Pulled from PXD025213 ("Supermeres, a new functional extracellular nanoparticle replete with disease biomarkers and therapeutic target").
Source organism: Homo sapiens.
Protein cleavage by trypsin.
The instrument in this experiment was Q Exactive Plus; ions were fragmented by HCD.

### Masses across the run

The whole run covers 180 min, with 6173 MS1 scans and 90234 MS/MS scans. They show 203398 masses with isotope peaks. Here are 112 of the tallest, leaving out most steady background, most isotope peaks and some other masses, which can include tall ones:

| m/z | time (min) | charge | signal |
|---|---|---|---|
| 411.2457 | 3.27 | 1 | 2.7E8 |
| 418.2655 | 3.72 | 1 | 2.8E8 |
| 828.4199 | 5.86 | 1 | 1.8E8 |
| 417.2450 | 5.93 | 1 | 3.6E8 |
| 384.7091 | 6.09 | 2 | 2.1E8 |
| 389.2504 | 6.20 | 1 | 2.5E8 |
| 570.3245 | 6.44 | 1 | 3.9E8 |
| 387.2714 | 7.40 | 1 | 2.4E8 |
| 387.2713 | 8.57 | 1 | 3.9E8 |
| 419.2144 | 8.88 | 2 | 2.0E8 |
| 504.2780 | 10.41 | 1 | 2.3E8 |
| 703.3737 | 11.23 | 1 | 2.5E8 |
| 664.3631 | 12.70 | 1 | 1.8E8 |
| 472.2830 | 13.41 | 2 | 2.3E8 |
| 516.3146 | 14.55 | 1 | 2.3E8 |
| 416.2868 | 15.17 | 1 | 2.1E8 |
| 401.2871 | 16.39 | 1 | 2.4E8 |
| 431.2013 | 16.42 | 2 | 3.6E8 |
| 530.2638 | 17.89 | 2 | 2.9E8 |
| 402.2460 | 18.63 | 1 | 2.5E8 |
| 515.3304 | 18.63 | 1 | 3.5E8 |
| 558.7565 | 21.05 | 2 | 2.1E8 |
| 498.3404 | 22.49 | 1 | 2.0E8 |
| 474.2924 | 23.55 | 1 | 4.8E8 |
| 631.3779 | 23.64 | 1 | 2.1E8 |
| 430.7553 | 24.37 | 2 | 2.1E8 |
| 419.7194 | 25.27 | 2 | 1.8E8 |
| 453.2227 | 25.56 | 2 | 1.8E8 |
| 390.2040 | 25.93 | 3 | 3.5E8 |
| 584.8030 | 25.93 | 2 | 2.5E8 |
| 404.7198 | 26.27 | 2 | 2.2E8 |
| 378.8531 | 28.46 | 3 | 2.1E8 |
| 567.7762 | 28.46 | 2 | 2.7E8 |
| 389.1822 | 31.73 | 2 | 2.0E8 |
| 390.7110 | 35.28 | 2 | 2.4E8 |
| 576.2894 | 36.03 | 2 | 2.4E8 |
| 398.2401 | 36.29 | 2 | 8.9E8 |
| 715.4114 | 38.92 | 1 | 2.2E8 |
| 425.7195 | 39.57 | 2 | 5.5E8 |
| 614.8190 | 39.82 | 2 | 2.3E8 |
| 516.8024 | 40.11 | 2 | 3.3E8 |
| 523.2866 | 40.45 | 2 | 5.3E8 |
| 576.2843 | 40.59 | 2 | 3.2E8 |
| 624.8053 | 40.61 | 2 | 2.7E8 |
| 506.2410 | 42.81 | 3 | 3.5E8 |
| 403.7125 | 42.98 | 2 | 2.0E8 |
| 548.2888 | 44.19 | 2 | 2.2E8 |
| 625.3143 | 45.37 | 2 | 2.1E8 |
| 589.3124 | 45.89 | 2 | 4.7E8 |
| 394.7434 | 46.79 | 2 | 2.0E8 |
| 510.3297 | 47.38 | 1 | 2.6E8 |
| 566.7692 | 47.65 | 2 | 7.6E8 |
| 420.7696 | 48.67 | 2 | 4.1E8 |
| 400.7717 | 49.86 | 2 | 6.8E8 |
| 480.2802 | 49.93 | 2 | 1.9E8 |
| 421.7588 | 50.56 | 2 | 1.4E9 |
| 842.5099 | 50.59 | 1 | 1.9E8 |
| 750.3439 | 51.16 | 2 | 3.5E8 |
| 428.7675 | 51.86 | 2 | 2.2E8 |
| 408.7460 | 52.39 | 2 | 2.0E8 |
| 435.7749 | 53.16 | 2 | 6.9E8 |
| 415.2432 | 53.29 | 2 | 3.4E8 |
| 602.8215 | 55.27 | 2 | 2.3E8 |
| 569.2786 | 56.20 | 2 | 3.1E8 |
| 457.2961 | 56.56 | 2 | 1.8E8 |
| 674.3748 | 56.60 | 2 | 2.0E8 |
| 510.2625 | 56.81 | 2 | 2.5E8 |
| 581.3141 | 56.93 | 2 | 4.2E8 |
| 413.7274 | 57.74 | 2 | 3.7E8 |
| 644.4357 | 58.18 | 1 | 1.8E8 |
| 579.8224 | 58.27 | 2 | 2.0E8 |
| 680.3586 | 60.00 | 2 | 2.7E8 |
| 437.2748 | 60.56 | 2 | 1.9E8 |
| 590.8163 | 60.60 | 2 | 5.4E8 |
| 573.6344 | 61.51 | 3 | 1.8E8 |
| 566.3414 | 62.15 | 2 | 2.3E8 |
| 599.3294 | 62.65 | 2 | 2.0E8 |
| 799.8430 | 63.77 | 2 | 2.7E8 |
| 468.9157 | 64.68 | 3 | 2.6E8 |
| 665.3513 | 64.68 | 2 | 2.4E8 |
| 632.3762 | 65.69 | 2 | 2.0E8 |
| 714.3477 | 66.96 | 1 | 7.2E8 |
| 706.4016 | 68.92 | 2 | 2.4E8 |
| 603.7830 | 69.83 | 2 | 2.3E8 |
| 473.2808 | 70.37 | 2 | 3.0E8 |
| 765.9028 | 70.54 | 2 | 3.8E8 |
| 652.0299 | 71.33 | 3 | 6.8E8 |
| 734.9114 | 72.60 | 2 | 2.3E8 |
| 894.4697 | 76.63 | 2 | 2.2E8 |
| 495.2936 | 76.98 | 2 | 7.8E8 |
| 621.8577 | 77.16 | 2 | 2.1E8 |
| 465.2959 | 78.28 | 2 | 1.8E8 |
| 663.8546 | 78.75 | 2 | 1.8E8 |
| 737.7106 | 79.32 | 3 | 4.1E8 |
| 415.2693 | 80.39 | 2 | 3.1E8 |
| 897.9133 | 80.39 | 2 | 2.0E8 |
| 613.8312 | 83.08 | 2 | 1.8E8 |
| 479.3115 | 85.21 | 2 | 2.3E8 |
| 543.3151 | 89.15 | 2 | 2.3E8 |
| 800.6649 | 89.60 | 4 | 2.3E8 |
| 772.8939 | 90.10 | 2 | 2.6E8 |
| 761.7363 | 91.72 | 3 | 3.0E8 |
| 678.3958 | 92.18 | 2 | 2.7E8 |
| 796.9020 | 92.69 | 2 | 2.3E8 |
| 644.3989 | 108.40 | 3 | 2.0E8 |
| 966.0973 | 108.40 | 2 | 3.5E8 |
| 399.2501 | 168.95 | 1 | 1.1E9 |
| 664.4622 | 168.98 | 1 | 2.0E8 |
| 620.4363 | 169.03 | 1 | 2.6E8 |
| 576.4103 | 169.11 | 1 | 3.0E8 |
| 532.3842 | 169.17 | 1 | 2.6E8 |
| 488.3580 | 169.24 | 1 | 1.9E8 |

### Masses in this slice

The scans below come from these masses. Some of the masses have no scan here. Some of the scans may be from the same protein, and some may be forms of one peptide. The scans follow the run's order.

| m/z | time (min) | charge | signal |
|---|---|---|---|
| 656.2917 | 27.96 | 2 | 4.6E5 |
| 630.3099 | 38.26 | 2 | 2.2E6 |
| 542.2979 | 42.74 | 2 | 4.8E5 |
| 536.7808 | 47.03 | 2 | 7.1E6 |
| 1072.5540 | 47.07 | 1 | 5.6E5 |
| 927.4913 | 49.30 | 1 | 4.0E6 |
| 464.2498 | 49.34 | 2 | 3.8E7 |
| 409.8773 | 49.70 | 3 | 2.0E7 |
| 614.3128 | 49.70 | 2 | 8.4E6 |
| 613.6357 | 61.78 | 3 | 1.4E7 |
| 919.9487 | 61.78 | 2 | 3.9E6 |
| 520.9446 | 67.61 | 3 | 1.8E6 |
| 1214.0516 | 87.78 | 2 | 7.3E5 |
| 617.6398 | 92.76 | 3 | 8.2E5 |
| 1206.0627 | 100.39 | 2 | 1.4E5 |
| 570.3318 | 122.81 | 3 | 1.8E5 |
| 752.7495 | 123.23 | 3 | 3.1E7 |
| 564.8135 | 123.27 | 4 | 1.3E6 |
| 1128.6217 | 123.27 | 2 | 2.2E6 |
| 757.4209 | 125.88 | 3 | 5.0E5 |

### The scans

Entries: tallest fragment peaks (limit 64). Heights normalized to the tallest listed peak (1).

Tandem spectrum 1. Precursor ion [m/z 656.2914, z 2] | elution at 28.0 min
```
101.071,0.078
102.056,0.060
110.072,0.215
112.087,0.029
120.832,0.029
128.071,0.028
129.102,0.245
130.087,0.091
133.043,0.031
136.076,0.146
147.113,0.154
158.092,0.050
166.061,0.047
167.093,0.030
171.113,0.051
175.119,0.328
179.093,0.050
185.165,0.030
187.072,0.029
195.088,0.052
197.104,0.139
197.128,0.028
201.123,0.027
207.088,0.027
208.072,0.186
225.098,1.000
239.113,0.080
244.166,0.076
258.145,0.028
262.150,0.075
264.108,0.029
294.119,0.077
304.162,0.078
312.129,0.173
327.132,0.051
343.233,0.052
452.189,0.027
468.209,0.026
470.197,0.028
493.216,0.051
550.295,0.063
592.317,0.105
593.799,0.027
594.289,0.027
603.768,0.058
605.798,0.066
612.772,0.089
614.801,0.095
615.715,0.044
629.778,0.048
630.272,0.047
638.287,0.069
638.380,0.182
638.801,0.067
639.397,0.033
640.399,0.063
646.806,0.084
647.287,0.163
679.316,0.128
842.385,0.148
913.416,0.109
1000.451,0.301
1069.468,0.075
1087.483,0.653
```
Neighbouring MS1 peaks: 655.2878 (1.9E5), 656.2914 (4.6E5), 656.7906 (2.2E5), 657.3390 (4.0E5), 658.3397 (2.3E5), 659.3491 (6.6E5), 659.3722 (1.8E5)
Assignments: y1 +R = 175.119 | y2 +S = 262.150 | y4 +C[Carbamidomethyl]A = 493.216 | y6 +SV = 679.316 | y7 +Y = 842.385 | y8 +A = 913.416 | y9 +S = 1000.451 | y10 +S = 1087.483 | y11 2+ +H = 612.772 | b2 +SH = 225.098 | b3 +S = 312.129 | b5 +SA = 470.197 | y1-NH3 = 158.092 | y10-H2O = 1069.468 | y11-H2O 2+ = 603.768 | b2-H2O = 207.088 | b3-H2O = 294.119 | b5-H2O = 452.189 | a2 = 197.104 | precursor-H2O 2+ = 647.287 | immonium H = 110.072 | immonium R-NH3 = 112.087 | immonium C(cam) = 133.043 | immonium Y = 136.076
Top hit: SHSSAYSVC[Carbamidomethyl]ASR
P(correct): 0.99

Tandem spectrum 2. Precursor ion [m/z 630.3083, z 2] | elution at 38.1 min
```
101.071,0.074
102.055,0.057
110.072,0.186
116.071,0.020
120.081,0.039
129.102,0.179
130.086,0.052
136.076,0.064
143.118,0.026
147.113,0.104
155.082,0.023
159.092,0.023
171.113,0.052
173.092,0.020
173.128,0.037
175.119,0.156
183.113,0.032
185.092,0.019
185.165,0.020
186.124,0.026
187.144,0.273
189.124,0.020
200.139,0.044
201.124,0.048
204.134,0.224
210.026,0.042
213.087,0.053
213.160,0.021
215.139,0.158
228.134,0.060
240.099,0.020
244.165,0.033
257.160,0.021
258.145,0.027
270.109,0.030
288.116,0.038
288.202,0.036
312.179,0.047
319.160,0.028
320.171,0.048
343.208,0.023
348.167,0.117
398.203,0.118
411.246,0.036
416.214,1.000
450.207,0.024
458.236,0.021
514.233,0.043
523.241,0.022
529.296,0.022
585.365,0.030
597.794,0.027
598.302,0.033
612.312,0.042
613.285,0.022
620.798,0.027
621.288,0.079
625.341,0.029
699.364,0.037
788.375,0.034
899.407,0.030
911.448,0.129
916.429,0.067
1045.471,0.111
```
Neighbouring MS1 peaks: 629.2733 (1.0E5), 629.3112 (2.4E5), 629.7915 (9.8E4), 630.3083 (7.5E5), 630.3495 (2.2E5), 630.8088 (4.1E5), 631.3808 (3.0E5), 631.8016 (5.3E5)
Assignments: y1 +R = 175.119 | y2 +H = 312.179 | y3 +V = 411.246 | y5 +DV = 625.341 | y6 +M[Dioxidation] = 788.375 | y7 +Q = 916.429 | y8 +E = 1045.471 | y8 2+ = 523.241 | b2 +TL = 215.139 | y7-NH3 = 899.407 | y7-NH3 2+ = 450.207 | y8-H2O 2+ = 514.233 | a2 = 187.144 | immonium Q = 101.071 | immonium E = 102.055 | immonium H = 110.072
Top hit: TLEQM[Dioxidation]DVVHR
P(correct): 0.90

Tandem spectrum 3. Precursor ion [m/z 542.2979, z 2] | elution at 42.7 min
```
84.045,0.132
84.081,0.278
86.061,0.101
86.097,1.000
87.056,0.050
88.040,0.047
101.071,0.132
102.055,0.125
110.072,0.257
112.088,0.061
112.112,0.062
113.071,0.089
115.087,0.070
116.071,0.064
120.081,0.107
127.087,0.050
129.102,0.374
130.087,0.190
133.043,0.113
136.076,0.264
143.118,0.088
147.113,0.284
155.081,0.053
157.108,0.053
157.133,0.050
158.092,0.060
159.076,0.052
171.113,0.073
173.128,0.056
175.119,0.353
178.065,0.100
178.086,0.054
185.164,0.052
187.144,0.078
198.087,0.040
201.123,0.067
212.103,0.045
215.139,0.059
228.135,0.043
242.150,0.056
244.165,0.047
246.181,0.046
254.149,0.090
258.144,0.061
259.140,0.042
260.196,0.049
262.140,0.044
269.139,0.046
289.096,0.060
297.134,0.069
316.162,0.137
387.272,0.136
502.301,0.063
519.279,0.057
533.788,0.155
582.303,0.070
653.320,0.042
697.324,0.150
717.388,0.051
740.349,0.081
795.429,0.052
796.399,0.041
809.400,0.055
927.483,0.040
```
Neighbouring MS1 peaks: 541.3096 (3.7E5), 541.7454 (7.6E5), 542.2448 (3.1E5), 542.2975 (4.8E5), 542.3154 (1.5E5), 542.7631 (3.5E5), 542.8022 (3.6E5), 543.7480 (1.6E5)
Assignments: y1 +R = 175.119 | y3 +VL = 387.272 | y4 +D = 502.301 | y8 = 927.483 | b5 = 582.303 | b6 +D = 697.324 | b7 +V = 796.399 | y1-H2O = 157.108 | y1-NH3 = 158.092 | y7-H2O = 795.429 | precursor-NH3 2+ = 533.788 | immonium L/I = 86.097 | immonium N = 87.056 | immonium D = 88.040 | immonium R-NH3 = 112.088
Top hit: RNVPDDVLR
P(correct): 0.99

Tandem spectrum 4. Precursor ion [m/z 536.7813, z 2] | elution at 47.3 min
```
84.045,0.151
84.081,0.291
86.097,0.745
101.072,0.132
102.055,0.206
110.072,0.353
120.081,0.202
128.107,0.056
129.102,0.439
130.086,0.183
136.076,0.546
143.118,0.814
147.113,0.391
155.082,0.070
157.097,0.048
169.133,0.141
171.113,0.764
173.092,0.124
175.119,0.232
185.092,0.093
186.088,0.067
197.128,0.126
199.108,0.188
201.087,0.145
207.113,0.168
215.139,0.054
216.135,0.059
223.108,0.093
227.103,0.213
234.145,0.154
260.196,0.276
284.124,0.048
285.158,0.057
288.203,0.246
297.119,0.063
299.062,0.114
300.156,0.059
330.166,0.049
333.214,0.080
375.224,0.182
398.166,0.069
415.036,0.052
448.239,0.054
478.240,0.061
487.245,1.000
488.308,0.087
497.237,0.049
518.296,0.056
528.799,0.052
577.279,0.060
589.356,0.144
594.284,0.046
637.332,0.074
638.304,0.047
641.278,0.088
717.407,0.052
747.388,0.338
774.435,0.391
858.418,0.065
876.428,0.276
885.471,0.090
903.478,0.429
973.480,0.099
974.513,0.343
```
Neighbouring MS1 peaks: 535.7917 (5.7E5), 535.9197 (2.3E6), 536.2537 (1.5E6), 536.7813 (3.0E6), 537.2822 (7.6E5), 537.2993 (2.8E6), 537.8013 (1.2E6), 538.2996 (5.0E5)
Assignments: y1 +K = 147.113 | y2 +S = 234.145 | y3 +V = 333.214 | y4 +D = 448.239 | y5 +E = 577.279 | y7 +GL = 747.388 | y8 +E = 876.428 | y9 +P = 973.480 | y9 2+ = 487.245 | b2 +VP = 197.128 | y1-H2O = 129.102 | y1-NH3 = 130.086 | y2-H2O = 216.135 | y8-H2O = 858.418 | y9-H2O 2+ = 478.240 | a2 = 169.133 | internal PEG = 284.124 | internal EGL = 300.156 | internal PEGLED = 641.278 | immonium E-H2O = 84.045 | immonium K-NH3 = 84.081 | immonium L/I = 86.097 | immonium E = 102.055
Top hit: VPEGLEDVSK
P(correct): 0.99

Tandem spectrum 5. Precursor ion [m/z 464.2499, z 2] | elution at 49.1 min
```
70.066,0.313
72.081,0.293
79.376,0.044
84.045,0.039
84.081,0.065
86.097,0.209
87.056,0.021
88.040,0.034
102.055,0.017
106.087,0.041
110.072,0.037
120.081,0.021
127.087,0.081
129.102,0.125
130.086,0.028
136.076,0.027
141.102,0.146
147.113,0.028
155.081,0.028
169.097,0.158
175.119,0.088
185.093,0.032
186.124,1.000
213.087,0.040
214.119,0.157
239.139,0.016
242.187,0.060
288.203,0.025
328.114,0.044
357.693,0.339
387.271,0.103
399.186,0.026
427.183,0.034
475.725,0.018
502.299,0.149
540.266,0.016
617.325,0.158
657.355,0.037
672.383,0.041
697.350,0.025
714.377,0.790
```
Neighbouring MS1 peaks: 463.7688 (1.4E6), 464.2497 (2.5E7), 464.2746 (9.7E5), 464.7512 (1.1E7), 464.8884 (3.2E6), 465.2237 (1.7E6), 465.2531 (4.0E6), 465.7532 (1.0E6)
Compared with scan 3, this peptide measures about 156.10 Da lighter. Recurring here: that scan's y1, y3 and y4.
Assignments: y1 +R = 175.119 | y2 +L = 288.203 | y3 +V = 387.271 | y4 +D = 502.299 | y5 +D = 617.325 | y6 +P = 714.377 | y6 2+ = 357.693 | b2 +NV = 214.119 | y6-NH3 = 697.350 | a1 = 87.056 | a2 = 186.124 | internal PD-CO = 185.093 | internal PD = 213.087 | internal PDD = 328.114 | internal VPDD = 427.183 | internal PDDVL = 540.266 | immonium P = 70.066 | immonium V = 72.081 | immonium L/I = 86.097 | immonium D = 88.040
Top hit: NVPDDVLR
P(correct): 0.99

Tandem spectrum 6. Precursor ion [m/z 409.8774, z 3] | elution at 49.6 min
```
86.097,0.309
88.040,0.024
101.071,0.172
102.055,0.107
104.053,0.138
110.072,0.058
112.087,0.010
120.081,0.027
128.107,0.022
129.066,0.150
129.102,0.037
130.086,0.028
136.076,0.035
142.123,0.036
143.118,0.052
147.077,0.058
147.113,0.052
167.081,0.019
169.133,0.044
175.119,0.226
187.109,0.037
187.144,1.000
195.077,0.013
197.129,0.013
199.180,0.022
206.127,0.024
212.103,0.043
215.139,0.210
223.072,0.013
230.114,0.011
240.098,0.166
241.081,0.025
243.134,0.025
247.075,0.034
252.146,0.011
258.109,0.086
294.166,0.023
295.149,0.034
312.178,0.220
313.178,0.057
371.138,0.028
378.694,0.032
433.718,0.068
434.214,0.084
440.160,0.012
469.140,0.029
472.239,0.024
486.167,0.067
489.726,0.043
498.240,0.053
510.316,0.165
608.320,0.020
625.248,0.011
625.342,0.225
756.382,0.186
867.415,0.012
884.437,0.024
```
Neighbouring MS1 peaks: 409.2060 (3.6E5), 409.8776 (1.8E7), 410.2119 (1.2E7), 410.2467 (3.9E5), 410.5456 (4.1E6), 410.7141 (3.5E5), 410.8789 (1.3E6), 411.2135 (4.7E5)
Compared with scan 2, this peptide measures about 31.99 Da lighter. The peaks in common include that scan's b2, y1, y2 and y5. Shifted by that mass: that scan's y6 to 756.382, y7 to 884.437.
Assignments: y1 +R = 175.119 | y2 +H = 312.178 | y3 2+ +V = 206.127 | y4 +V = 510.316 | y5 +D = 625.342 | y5 2+ = 313.178 | y6 +M = 756.382 | y6 2+ = 378.694 | y7 +Q = 884.437 | b2 +TL = 215.139 | b4 +EQ = 472.239 | y2-H2O = 294.166 | y2-NH3 = 295.149 | y5-NH3 = 608.320 | y7-NH3 = 867.415 | y7-H2O 2+ = 433.718 | y7-NH3 2+ = 434.214 | y8-H2O 2+ = 498.240 | b2-H2O = 197.129 | a2 = 187.144 | internal EQ-CO = 230.114 | internal EQ-H2O = 240.098 | internal LE = 243.134 | internal MD = 247.075 | internal EQ = 258.109 | immonium L/I = 86.097 | immonium D = 88.040 | immonium Q = 101.071 | immonium E = 102.055 | immonium M = 104.053 | immonium H = 110.072 | immonium R-NH3 = 112.087
Top hit: TLEQMDVVHR
P(correct): 0.99

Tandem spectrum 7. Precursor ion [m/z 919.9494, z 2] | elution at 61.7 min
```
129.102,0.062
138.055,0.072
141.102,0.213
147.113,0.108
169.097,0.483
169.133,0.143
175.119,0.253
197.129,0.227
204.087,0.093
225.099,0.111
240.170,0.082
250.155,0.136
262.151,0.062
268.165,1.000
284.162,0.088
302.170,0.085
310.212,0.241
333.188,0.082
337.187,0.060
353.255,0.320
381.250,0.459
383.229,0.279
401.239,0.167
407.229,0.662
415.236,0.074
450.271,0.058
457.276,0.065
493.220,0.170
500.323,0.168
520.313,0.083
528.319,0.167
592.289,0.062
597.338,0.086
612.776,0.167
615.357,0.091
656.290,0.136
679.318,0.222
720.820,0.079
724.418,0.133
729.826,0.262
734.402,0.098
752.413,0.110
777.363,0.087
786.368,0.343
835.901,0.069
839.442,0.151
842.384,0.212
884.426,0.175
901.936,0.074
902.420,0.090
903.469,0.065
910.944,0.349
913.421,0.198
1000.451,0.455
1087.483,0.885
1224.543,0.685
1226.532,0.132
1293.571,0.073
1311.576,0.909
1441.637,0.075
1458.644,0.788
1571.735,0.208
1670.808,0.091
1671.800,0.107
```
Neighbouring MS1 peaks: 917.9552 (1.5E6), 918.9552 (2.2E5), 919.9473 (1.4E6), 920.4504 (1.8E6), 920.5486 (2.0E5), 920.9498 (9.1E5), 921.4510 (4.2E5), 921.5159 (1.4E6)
Against scan 1, this peptide measures about 527.32 Da heavier. The peaks in common include that scan's y2, y4, y6, y7, y8, y9, y10 and y11 2+. Moved by the same mass: that scan's b2 to 752.413 (b7 here), b3 to 839.442 (b8 here).
Assignments: y1 +R = 175.119 | y2 +S = 262.151 | y3 +A = 333.188 | y4 +C[Carbamidomethyl] = 493.220 | y5 +V = 592.289 | y6 +S = 679.318 | y7 +Y = 842.384 | y8 +A = 913.421 | y9 +S = 1000.451 | y10 +S = 1087.483 | y11 +H = 1224.543 | y11 2+ = 612.776 | y12 +S = 1311.576 | y12 2+ = 656.290 | y13 +F = 1458.644 | y13 2+ = 729.826 | y14 +I = 1571.735 | y14 2+ = 786.368 | y15 +V = 1670.808 | y15 2+ = 835.901 | y16 2+ +P = 884.426 | b2 +AP = 169.097 | b3 +V = 268.165 | b4 +I = 381.250 | b5 +F = 528.319 | b6 +S = 615.357 | b7 +H = 752.413 | b8 +S = 839.442 | y12-H2O = 1293.571 | y13-H2O 2+ = 720.820 | y14-H2O 2+ = 777.363 | b3-H2O = 250.155 | b6-H2O = 597.338 | b7-H2O = 734.402 | a2 = 141.102 | a3 = 240.170 | a4 = 353.255 | a5 = 500.323 | a7 = 724.418 | precursor-H2O 2+ = 910.944 | internal PV-CO = 169.133 | internal PV = 197.129 | internal SH = 225.099 | internal PVI = 310.212 | y15 isotope = 1671.800
Top hit: APVIFSHSSAYSVC[Carbamidomethyl]ASR
P(correct): 0.99

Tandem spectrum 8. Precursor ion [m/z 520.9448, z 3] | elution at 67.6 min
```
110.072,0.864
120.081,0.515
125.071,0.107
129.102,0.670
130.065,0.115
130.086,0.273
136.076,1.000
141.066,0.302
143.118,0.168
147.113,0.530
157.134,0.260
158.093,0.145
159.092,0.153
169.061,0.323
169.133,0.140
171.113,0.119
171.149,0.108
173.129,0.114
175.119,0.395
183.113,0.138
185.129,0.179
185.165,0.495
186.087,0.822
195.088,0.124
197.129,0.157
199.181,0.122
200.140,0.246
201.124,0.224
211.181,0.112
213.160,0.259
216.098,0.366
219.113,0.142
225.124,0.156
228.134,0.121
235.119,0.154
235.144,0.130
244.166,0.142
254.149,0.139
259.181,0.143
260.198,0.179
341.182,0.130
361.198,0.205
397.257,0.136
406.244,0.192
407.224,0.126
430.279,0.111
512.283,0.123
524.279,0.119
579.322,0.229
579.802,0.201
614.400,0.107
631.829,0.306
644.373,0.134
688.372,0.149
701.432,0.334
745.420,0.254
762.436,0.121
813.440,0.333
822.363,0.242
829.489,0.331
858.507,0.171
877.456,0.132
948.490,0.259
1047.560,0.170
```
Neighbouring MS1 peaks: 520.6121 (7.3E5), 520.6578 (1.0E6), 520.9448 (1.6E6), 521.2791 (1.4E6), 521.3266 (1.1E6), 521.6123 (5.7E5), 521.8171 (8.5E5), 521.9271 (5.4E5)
Assignments: y1 +K = 147.113 | y2 +I = 260.198 | y3 +H = 397.257 | y4 +D = 512.283 | y6 +HL = 762.436 | y7 +D = 877.456 | y8 +A = 948.490 | y9 +V = 1047.560 | y9 2+ = 524.279 | y11 2+ +SQ = 631.829 | y12 2+ +L = 688.372 | b2 +AN = 186.087 | y1-H2O = 129.102 | y1-NH3 = 130.086 | y10-NH3 2+ = 579.802 | b2-NH3 = 169.061 | a2 = 158.093 | immonium H = 110.072
Top hit: ANLSQVADHLDHIK
P(correct): 0.99
Further peaks fit a co-eluting peptide: VLQSALAAIR [z=2] - y1 = 175.119 | b2 = 213.160 | y4 = 430.279 | y6 = 614.400 | y7 = 701.432 | y8 = 829.489

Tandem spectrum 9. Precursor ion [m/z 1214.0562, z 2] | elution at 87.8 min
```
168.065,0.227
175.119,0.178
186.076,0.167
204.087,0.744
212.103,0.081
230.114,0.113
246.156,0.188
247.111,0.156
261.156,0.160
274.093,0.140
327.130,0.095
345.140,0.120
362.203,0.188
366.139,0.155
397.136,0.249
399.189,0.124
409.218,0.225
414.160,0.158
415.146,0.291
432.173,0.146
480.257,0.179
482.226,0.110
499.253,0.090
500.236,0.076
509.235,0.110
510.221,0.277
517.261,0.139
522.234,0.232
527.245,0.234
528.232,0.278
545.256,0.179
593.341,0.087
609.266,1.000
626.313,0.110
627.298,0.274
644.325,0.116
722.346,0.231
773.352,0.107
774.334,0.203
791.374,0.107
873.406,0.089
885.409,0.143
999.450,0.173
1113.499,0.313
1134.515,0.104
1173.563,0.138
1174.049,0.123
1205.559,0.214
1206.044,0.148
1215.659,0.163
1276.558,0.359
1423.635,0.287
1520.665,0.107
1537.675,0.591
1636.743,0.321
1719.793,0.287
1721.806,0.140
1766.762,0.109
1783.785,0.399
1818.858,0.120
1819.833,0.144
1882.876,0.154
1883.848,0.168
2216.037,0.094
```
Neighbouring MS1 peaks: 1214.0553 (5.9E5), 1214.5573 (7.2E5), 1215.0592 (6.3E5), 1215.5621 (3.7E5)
Assignments: y2 +NK = 261.156 | y3 +T = 362.203 | y4 +C[Carbamidomethyl] = 522.234 | y5 +S = 609.266 | y6 +I = 722.346 | y7 +Y = 885.409 | y8 +N = 999.450 | y9 +N = 1113.499 | y10 +Y = 1276.558 | y11 +F = 1423.635 | y12 +N = 1537.675 | y13 +V = 1636.743 | y14 +M[Oxidation] = 1783.785 | b2 +QT = 230.114 | b3 +D = 345.140 | b4 +S = 432.173 | b5 +L = 545.256 | b6 +V = 644.325 | b15 = 1818.858 | y12-NH3 = 1520.665 | y14-NH3 = 1766.762 | b2-H2O = 212.103 | b3-H2O = 327.130 | b4-H2O = 414.160 | b4-NH3 = 415.146 | b5-H2O = 527.245 | b5-NH3 = 528.232 | b6-H2O = 626.313 | b6-NH3 = 627.298 | b7-H2O = 773.352 | b7-NH3 = 774.334 | b8-NH3 = 873.406 | b10-NH3 = 1134.515 | a5 = 517.261 | internal VM[Oxidation] = 247.111
Top hit: QTDSLVM[Oxidation]VNFYNNYISC[Carbamidomethyl]TNK
P(correct): 0.99

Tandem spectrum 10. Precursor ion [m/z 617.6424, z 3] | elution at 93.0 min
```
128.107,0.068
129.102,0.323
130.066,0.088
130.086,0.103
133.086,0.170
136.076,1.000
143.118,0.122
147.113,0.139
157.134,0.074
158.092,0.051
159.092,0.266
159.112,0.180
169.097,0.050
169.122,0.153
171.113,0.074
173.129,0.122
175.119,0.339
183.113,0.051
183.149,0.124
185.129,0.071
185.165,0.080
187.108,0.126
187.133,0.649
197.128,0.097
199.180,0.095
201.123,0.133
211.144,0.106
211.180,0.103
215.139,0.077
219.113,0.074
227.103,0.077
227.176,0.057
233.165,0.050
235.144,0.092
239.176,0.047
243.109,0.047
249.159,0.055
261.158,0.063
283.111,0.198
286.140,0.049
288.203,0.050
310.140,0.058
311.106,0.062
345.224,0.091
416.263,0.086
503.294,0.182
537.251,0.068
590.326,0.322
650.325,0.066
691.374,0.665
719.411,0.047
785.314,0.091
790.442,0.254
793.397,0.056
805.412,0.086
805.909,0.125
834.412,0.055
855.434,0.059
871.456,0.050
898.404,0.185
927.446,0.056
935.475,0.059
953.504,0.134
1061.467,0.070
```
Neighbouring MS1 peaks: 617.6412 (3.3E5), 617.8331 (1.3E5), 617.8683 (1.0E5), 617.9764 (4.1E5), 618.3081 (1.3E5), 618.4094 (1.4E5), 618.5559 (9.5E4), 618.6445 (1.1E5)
Assignments: y1 +R = 175.119 | y2 +I = 288.203 | y3 +G = 345.224 | y4 +A = 416.263 | y5 +S = 503.294 | y6 +S = 590.326 | y7 +T = 691.374 | y8 +V = 790.442 | y9 +Y = 953.504 | b2 +M[Oxidation]Y = 311.106 | b6 = 785.314 | b7 +L = 898.404 | b8 +Y = 1061.467 | y1-NH3 = 158.092 | a2 = 283.111 | internal GI-CO = 143.118 | internal GI = 171.113 | internal VT-CO = 173.129 | internal VT-H2O = 183.113 | internal VT = 201.123 | internal PE = 227.103 | internal FL-CO = 233.165 | internal FL = 261.158 | immonium Y = 136.076
Top hit: M[Oxidation]YPETFLYVTSSAGIR
P(correct): 0.99

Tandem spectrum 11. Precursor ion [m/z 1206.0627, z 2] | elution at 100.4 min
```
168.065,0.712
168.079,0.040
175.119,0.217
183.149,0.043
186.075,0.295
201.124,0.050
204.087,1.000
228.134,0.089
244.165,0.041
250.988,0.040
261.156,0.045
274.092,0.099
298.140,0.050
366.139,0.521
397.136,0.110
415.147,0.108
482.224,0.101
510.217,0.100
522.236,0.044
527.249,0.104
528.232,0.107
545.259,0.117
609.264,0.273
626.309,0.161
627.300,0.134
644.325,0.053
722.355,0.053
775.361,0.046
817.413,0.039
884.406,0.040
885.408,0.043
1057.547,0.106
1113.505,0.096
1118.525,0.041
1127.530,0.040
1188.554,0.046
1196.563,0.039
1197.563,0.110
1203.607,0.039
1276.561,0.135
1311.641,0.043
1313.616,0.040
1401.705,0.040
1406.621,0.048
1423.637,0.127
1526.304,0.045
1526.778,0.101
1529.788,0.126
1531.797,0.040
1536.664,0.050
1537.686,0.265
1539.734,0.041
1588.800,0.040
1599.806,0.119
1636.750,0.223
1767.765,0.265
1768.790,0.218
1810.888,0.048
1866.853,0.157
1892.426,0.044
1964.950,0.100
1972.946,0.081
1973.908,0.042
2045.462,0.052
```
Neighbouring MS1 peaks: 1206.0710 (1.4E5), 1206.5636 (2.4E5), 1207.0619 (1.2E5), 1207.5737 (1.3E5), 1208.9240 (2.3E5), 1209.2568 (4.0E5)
Compared with scan 9, this peptide measures about 15.99 Da lighter. Recurring here: that scan's y5, y6, y7, y9, y10, y11, y12 and y13. Moved by the same mass: that scan's y14 to 1767.765.
Assignments: y2 +NK = 261.156 | y4 +C[Carbamidomethyl]T = 522.236 | y5 +S = 609.264 | y6 +I = 722.355 | y7 +Y = 885.408 | y9 +NN = 1113.505 | y10 +Y = 1276.561 | y11 +F = 1423.637 | y12 +N = 1537.686 | y13 +V = 1636.750 | y14 +M = 1767.765 | y14 2+ = 884.406 | y15 +V = 1866.853 | b5 = 545.259 | b6 +V = 644.325 | b7 +M = 775.361 | y11-NH3 = 1406.621 | b4-NH3 = 415.147 | b5-H2O = 527.249 | b5-NH3 = 528.232 | b6-H2O = 626.309 | b6-NH3 = 627.300 | b10-NH3 = 1118.525 | precursor-NH3 2+ = 1197.563
Top hit: QTDSLVMVNFYNNYISC[Carbamidomethyl]TNK
P(correct): 0.99

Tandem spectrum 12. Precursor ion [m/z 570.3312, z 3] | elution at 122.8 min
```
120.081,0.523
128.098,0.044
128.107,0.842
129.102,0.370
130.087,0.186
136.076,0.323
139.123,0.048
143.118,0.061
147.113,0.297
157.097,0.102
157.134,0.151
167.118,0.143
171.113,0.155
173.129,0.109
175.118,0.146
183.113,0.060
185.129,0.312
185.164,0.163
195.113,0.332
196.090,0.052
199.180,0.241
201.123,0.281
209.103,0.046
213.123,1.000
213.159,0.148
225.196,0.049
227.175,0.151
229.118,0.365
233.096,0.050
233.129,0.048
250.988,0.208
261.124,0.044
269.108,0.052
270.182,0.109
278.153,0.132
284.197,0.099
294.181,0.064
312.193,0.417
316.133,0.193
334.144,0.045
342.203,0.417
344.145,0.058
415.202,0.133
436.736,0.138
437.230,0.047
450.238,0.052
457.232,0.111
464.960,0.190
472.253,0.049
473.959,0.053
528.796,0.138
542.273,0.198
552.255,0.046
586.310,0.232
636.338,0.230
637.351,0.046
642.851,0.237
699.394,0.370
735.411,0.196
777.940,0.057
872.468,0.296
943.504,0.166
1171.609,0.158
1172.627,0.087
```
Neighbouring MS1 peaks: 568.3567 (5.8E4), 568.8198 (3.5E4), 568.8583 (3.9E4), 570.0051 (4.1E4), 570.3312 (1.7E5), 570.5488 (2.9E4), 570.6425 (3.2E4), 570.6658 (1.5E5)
Assignments: y1 +K = 147.113 | y2 +M = 278.153 | y4 +AT = 450.238 | y6 +SV = 636.338 | y7 +V = 735.411 | y8 +H = 872.468 | y8 2+ = 436.736 | y9 +A = 943.504 | y9 2+ = 472.253 | y10 2+ +L = 528.796 | y11 +D = 1171.609 | y11 2+ = 586.310 | y12 2+ +I = 642.851 | y13 2+ +L = 699.394 | b2 +[Acetyl]-LG = 213.123 | b3 +V = 312.193 | y1-H2O = 129.102 | y1-NH3 = 130.087 | y2-NH3 = 261.124 | b2-H2O = 195.113 | b3-H2O = 294.181 | a1 = 128.107 | a2 = 185.129 | a3 = 284.197 | internal VA-CO = 143.118 | internal GV = 157.097 | internal VA = 171.113 | internal VL-CO = 185.164 | internal LI-CO = 199.180 | internal ID-CO = 201.123 | internal AH = 209.103 | internal VL = 213.159 | internal LI = 227.175 | internal ID = 229.118 | internal TM = 233.096 | internal GVL = 270.182 | internal LID = 342.203
Top hit: [Acetyl]-LGVLIDLAHVSVATMK
P(correct): 0.80
Also possible: other - 0.20

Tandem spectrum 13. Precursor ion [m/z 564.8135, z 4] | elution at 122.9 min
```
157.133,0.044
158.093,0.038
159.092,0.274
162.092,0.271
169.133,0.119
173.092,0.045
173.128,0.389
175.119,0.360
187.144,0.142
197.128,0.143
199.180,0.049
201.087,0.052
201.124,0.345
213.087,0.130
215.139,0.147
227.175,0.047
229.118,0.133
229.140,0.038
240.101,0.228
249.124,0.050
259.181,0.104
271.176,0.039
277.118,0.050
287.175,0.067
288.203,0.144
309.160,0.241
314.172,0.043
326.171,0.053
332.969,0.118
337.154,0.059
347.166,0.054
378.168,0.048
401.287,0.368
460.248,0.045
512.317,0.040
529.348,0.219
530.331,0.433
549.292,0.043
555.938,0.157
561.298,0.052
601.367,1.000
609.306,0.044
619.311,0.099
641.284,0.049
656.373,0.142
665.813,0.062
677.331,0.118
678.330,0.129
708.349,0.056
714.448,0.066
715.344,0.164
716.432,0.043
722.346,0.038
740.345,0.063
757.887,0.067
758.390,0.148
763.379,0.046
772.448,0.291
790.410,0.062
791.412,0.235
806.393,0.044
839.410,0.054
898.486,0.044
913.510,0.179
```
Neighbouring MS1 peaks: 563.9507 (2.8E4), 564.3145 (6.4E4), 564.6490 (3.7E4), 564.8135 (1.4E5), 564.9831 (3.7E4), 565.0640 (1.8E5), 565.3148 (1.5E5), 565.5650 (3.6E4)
Assignments: y1 +R = 175.119 | y2 +L = 288.203 | y3 +L = 401.287 | y4 +E = 530.331 | y5 +A = 601.367 | y6 +I = 714.448 | b2 +VP = 197.128 | b3 +E = 326.171 | b7 = 740.345 | b8 +V = 839.410 | b11 2+ +SKY = 609.306 | b13 2+ +PD = 715.344 | y1-NH3 = 158.093 | y2-NH3 = 271.176 | y4-H2O = 512.317 | b14-NH3 2+ = 763.379 | a2 = 169.133 | internal IAE = 314.172
Top hit: VPEGLEDVSKYPDLIAELLR
P(correct): 0.99

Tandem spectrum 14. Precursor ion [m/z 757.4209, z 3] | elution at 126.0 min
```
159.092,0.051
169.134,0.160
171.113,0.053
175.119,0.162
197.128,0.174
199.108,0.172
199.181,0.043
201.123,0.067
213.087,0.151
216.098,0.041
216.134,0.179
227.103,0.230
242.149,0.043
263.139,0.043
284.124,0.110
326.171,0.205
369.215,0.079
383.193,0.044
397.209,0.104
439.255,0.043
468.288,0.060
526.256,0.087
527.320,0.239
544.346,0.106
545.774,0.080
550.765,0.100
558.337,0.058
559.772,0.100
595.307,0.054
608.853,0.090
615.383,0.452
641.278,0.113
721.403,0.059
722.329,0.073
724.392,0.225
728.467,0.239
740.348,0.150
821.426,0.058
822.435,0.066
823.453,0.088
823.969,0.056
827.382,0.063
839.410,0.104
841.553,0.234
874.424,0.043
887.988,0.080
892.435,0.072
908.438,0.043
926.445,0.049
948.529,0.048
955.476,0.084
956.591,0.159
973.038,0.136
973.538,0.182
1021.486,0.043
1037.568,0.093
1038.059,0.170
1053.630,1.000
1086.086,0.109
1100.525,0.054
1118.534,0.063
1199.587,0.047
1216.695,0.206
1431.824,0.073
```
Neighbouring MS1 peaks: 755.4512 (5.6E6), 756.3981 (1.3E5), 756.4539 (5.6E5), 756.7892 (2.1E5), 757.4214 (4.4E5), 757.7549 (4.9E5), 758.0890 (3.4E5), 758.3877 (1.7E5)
Compared with scan 13, the neutral mass is about 14.02 Da heavier. Shared peaks include scan 13's b2, b3, b7, b8 and y1. Shifted by that mass: scan 13's y4 to 544.346, y5 to 615.383, y6 to 728.467.
Assignments: y1 +R = 175.119 | y4 +E[Methyl]LL = 544.346 | y5 +A = 615.383 | y6 +I = 728.467 | y7 +L = 841.553 | y9 +PD = 1053.630 | y9 2+ = 527.320 | y10 +Y = 1216.695 | y10 2+ = 608.853 | y12 +SK = 1431.824 | y15 2+ +EDV = 887.988 | y17 2+ +GL = 973.038 | y18 2+ +E = 1037.568 | y19 2+ +P = 1086.086 | y19 3+ = 724.392 | b2 +VP = 197.128 | b3 +E = 326.171 | b4 +G = 383.193 | b7 +LED = 740.348 | b8 +V = 839.410 | b9 +S = 926.445 | b9-H2O = 908.438 | b11-H2O = 1199.587 | a2 = 169.134 | internal GL = 171.113 | internal PE-CO = 199.108 | internal PD = 213.087 | internal SK = 216.134 | internal PE = 227.103 | internal PEG = 284.124 | internal PEGL = 397.209 | internal PDLI = 439.255 | internal PEGLED = 641.278 | y17 2+ isotope = 973.538
Top hit: VPEGLEDVSKYPDLIAE[Methyl]LLR
P(correct): 0.85
Also possible: other - 0.15

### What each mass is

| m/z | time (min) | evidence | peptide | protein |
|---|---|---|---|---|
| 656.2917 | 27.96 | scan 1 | SHSSAYSVC[Carbamidomethyl]ASR | DPEP1 |
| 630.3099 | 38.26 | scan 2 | TLEQM[Dioxidation]DVVHR | DPEP1 |
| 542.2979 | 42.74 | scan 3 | RNVPDDVLR | DPEP1 |
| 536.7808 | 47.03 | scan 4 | VPEGLEDVSK | DPEP1 |
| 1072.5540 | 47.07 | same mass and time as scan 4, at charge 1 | VPEGLEDVSK | DPEP1 |
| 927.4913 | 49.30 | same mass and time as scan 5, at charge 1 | NVPDDVLR | DPEP1 |
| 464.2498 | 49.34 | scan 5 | NVPDDVLR | DPEP1 |
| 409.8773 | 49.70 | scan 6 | TLEQMDVVHR | DPEP1 |
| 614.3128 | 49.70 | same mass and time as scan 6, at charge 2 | TLEQMDVVHR | DPEP1 |
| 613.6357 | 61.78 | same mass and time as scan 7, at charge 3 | APVIFSHSSAYSVC[Carbamidomethyl]ASR | DPEP1 |
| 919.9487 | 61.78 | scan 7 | APVIFSHSSAYSVC[Carbamidomethyl]ASR | DPEP1 |
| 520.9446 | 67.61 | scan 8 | ANLSQVADHLDHIK | DPEP1 |
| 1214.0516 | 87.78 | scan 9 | QTDSLVM[Oxidation]VNFYNNYISC[Carbamidomethyl]TNK | DPEP1 |
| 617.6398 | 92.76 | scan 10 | M[Oxidation]YPETFLYVTSSAGIR | DPEP1 |
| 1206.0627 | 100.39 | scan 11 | QTDSLVMVNFYNNYISC[Carbamidomethyl]TNK | DPEP1 |
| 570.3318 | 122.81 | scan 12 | [Acetyl]-LGVLIDLAHVSVATMK (uncertain) | DPEP1, if the peptide is right |
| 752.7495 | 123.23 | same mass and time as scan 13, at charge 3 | VPEGLEDVSKYPDLIAELLR | DPEP1 |
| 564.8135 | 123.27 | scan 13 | VPEGLEDVSKYPDLIAELLR | DPEP1 |
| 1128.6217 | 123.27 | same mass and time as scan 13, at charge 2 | VPEGLEDVSKYPDLIAELLR | DPEP1 |
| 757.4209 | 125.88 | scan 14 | VPEGLEDVSKYPDLIAE[Methyl]LLR | DPEP1 |

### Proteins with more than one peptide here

- Scans 1, 2, 3, 4, 5, 6, 7, 8, 9, 10, 11, 13 and 14: 10 peptides of Dipeptidase 1 (DPEP1, P16444). These scans cover residues 98-107, 111-126, 229-254, 258-291 and 311-330 of its 411 residues. Scan 12 may belong here too.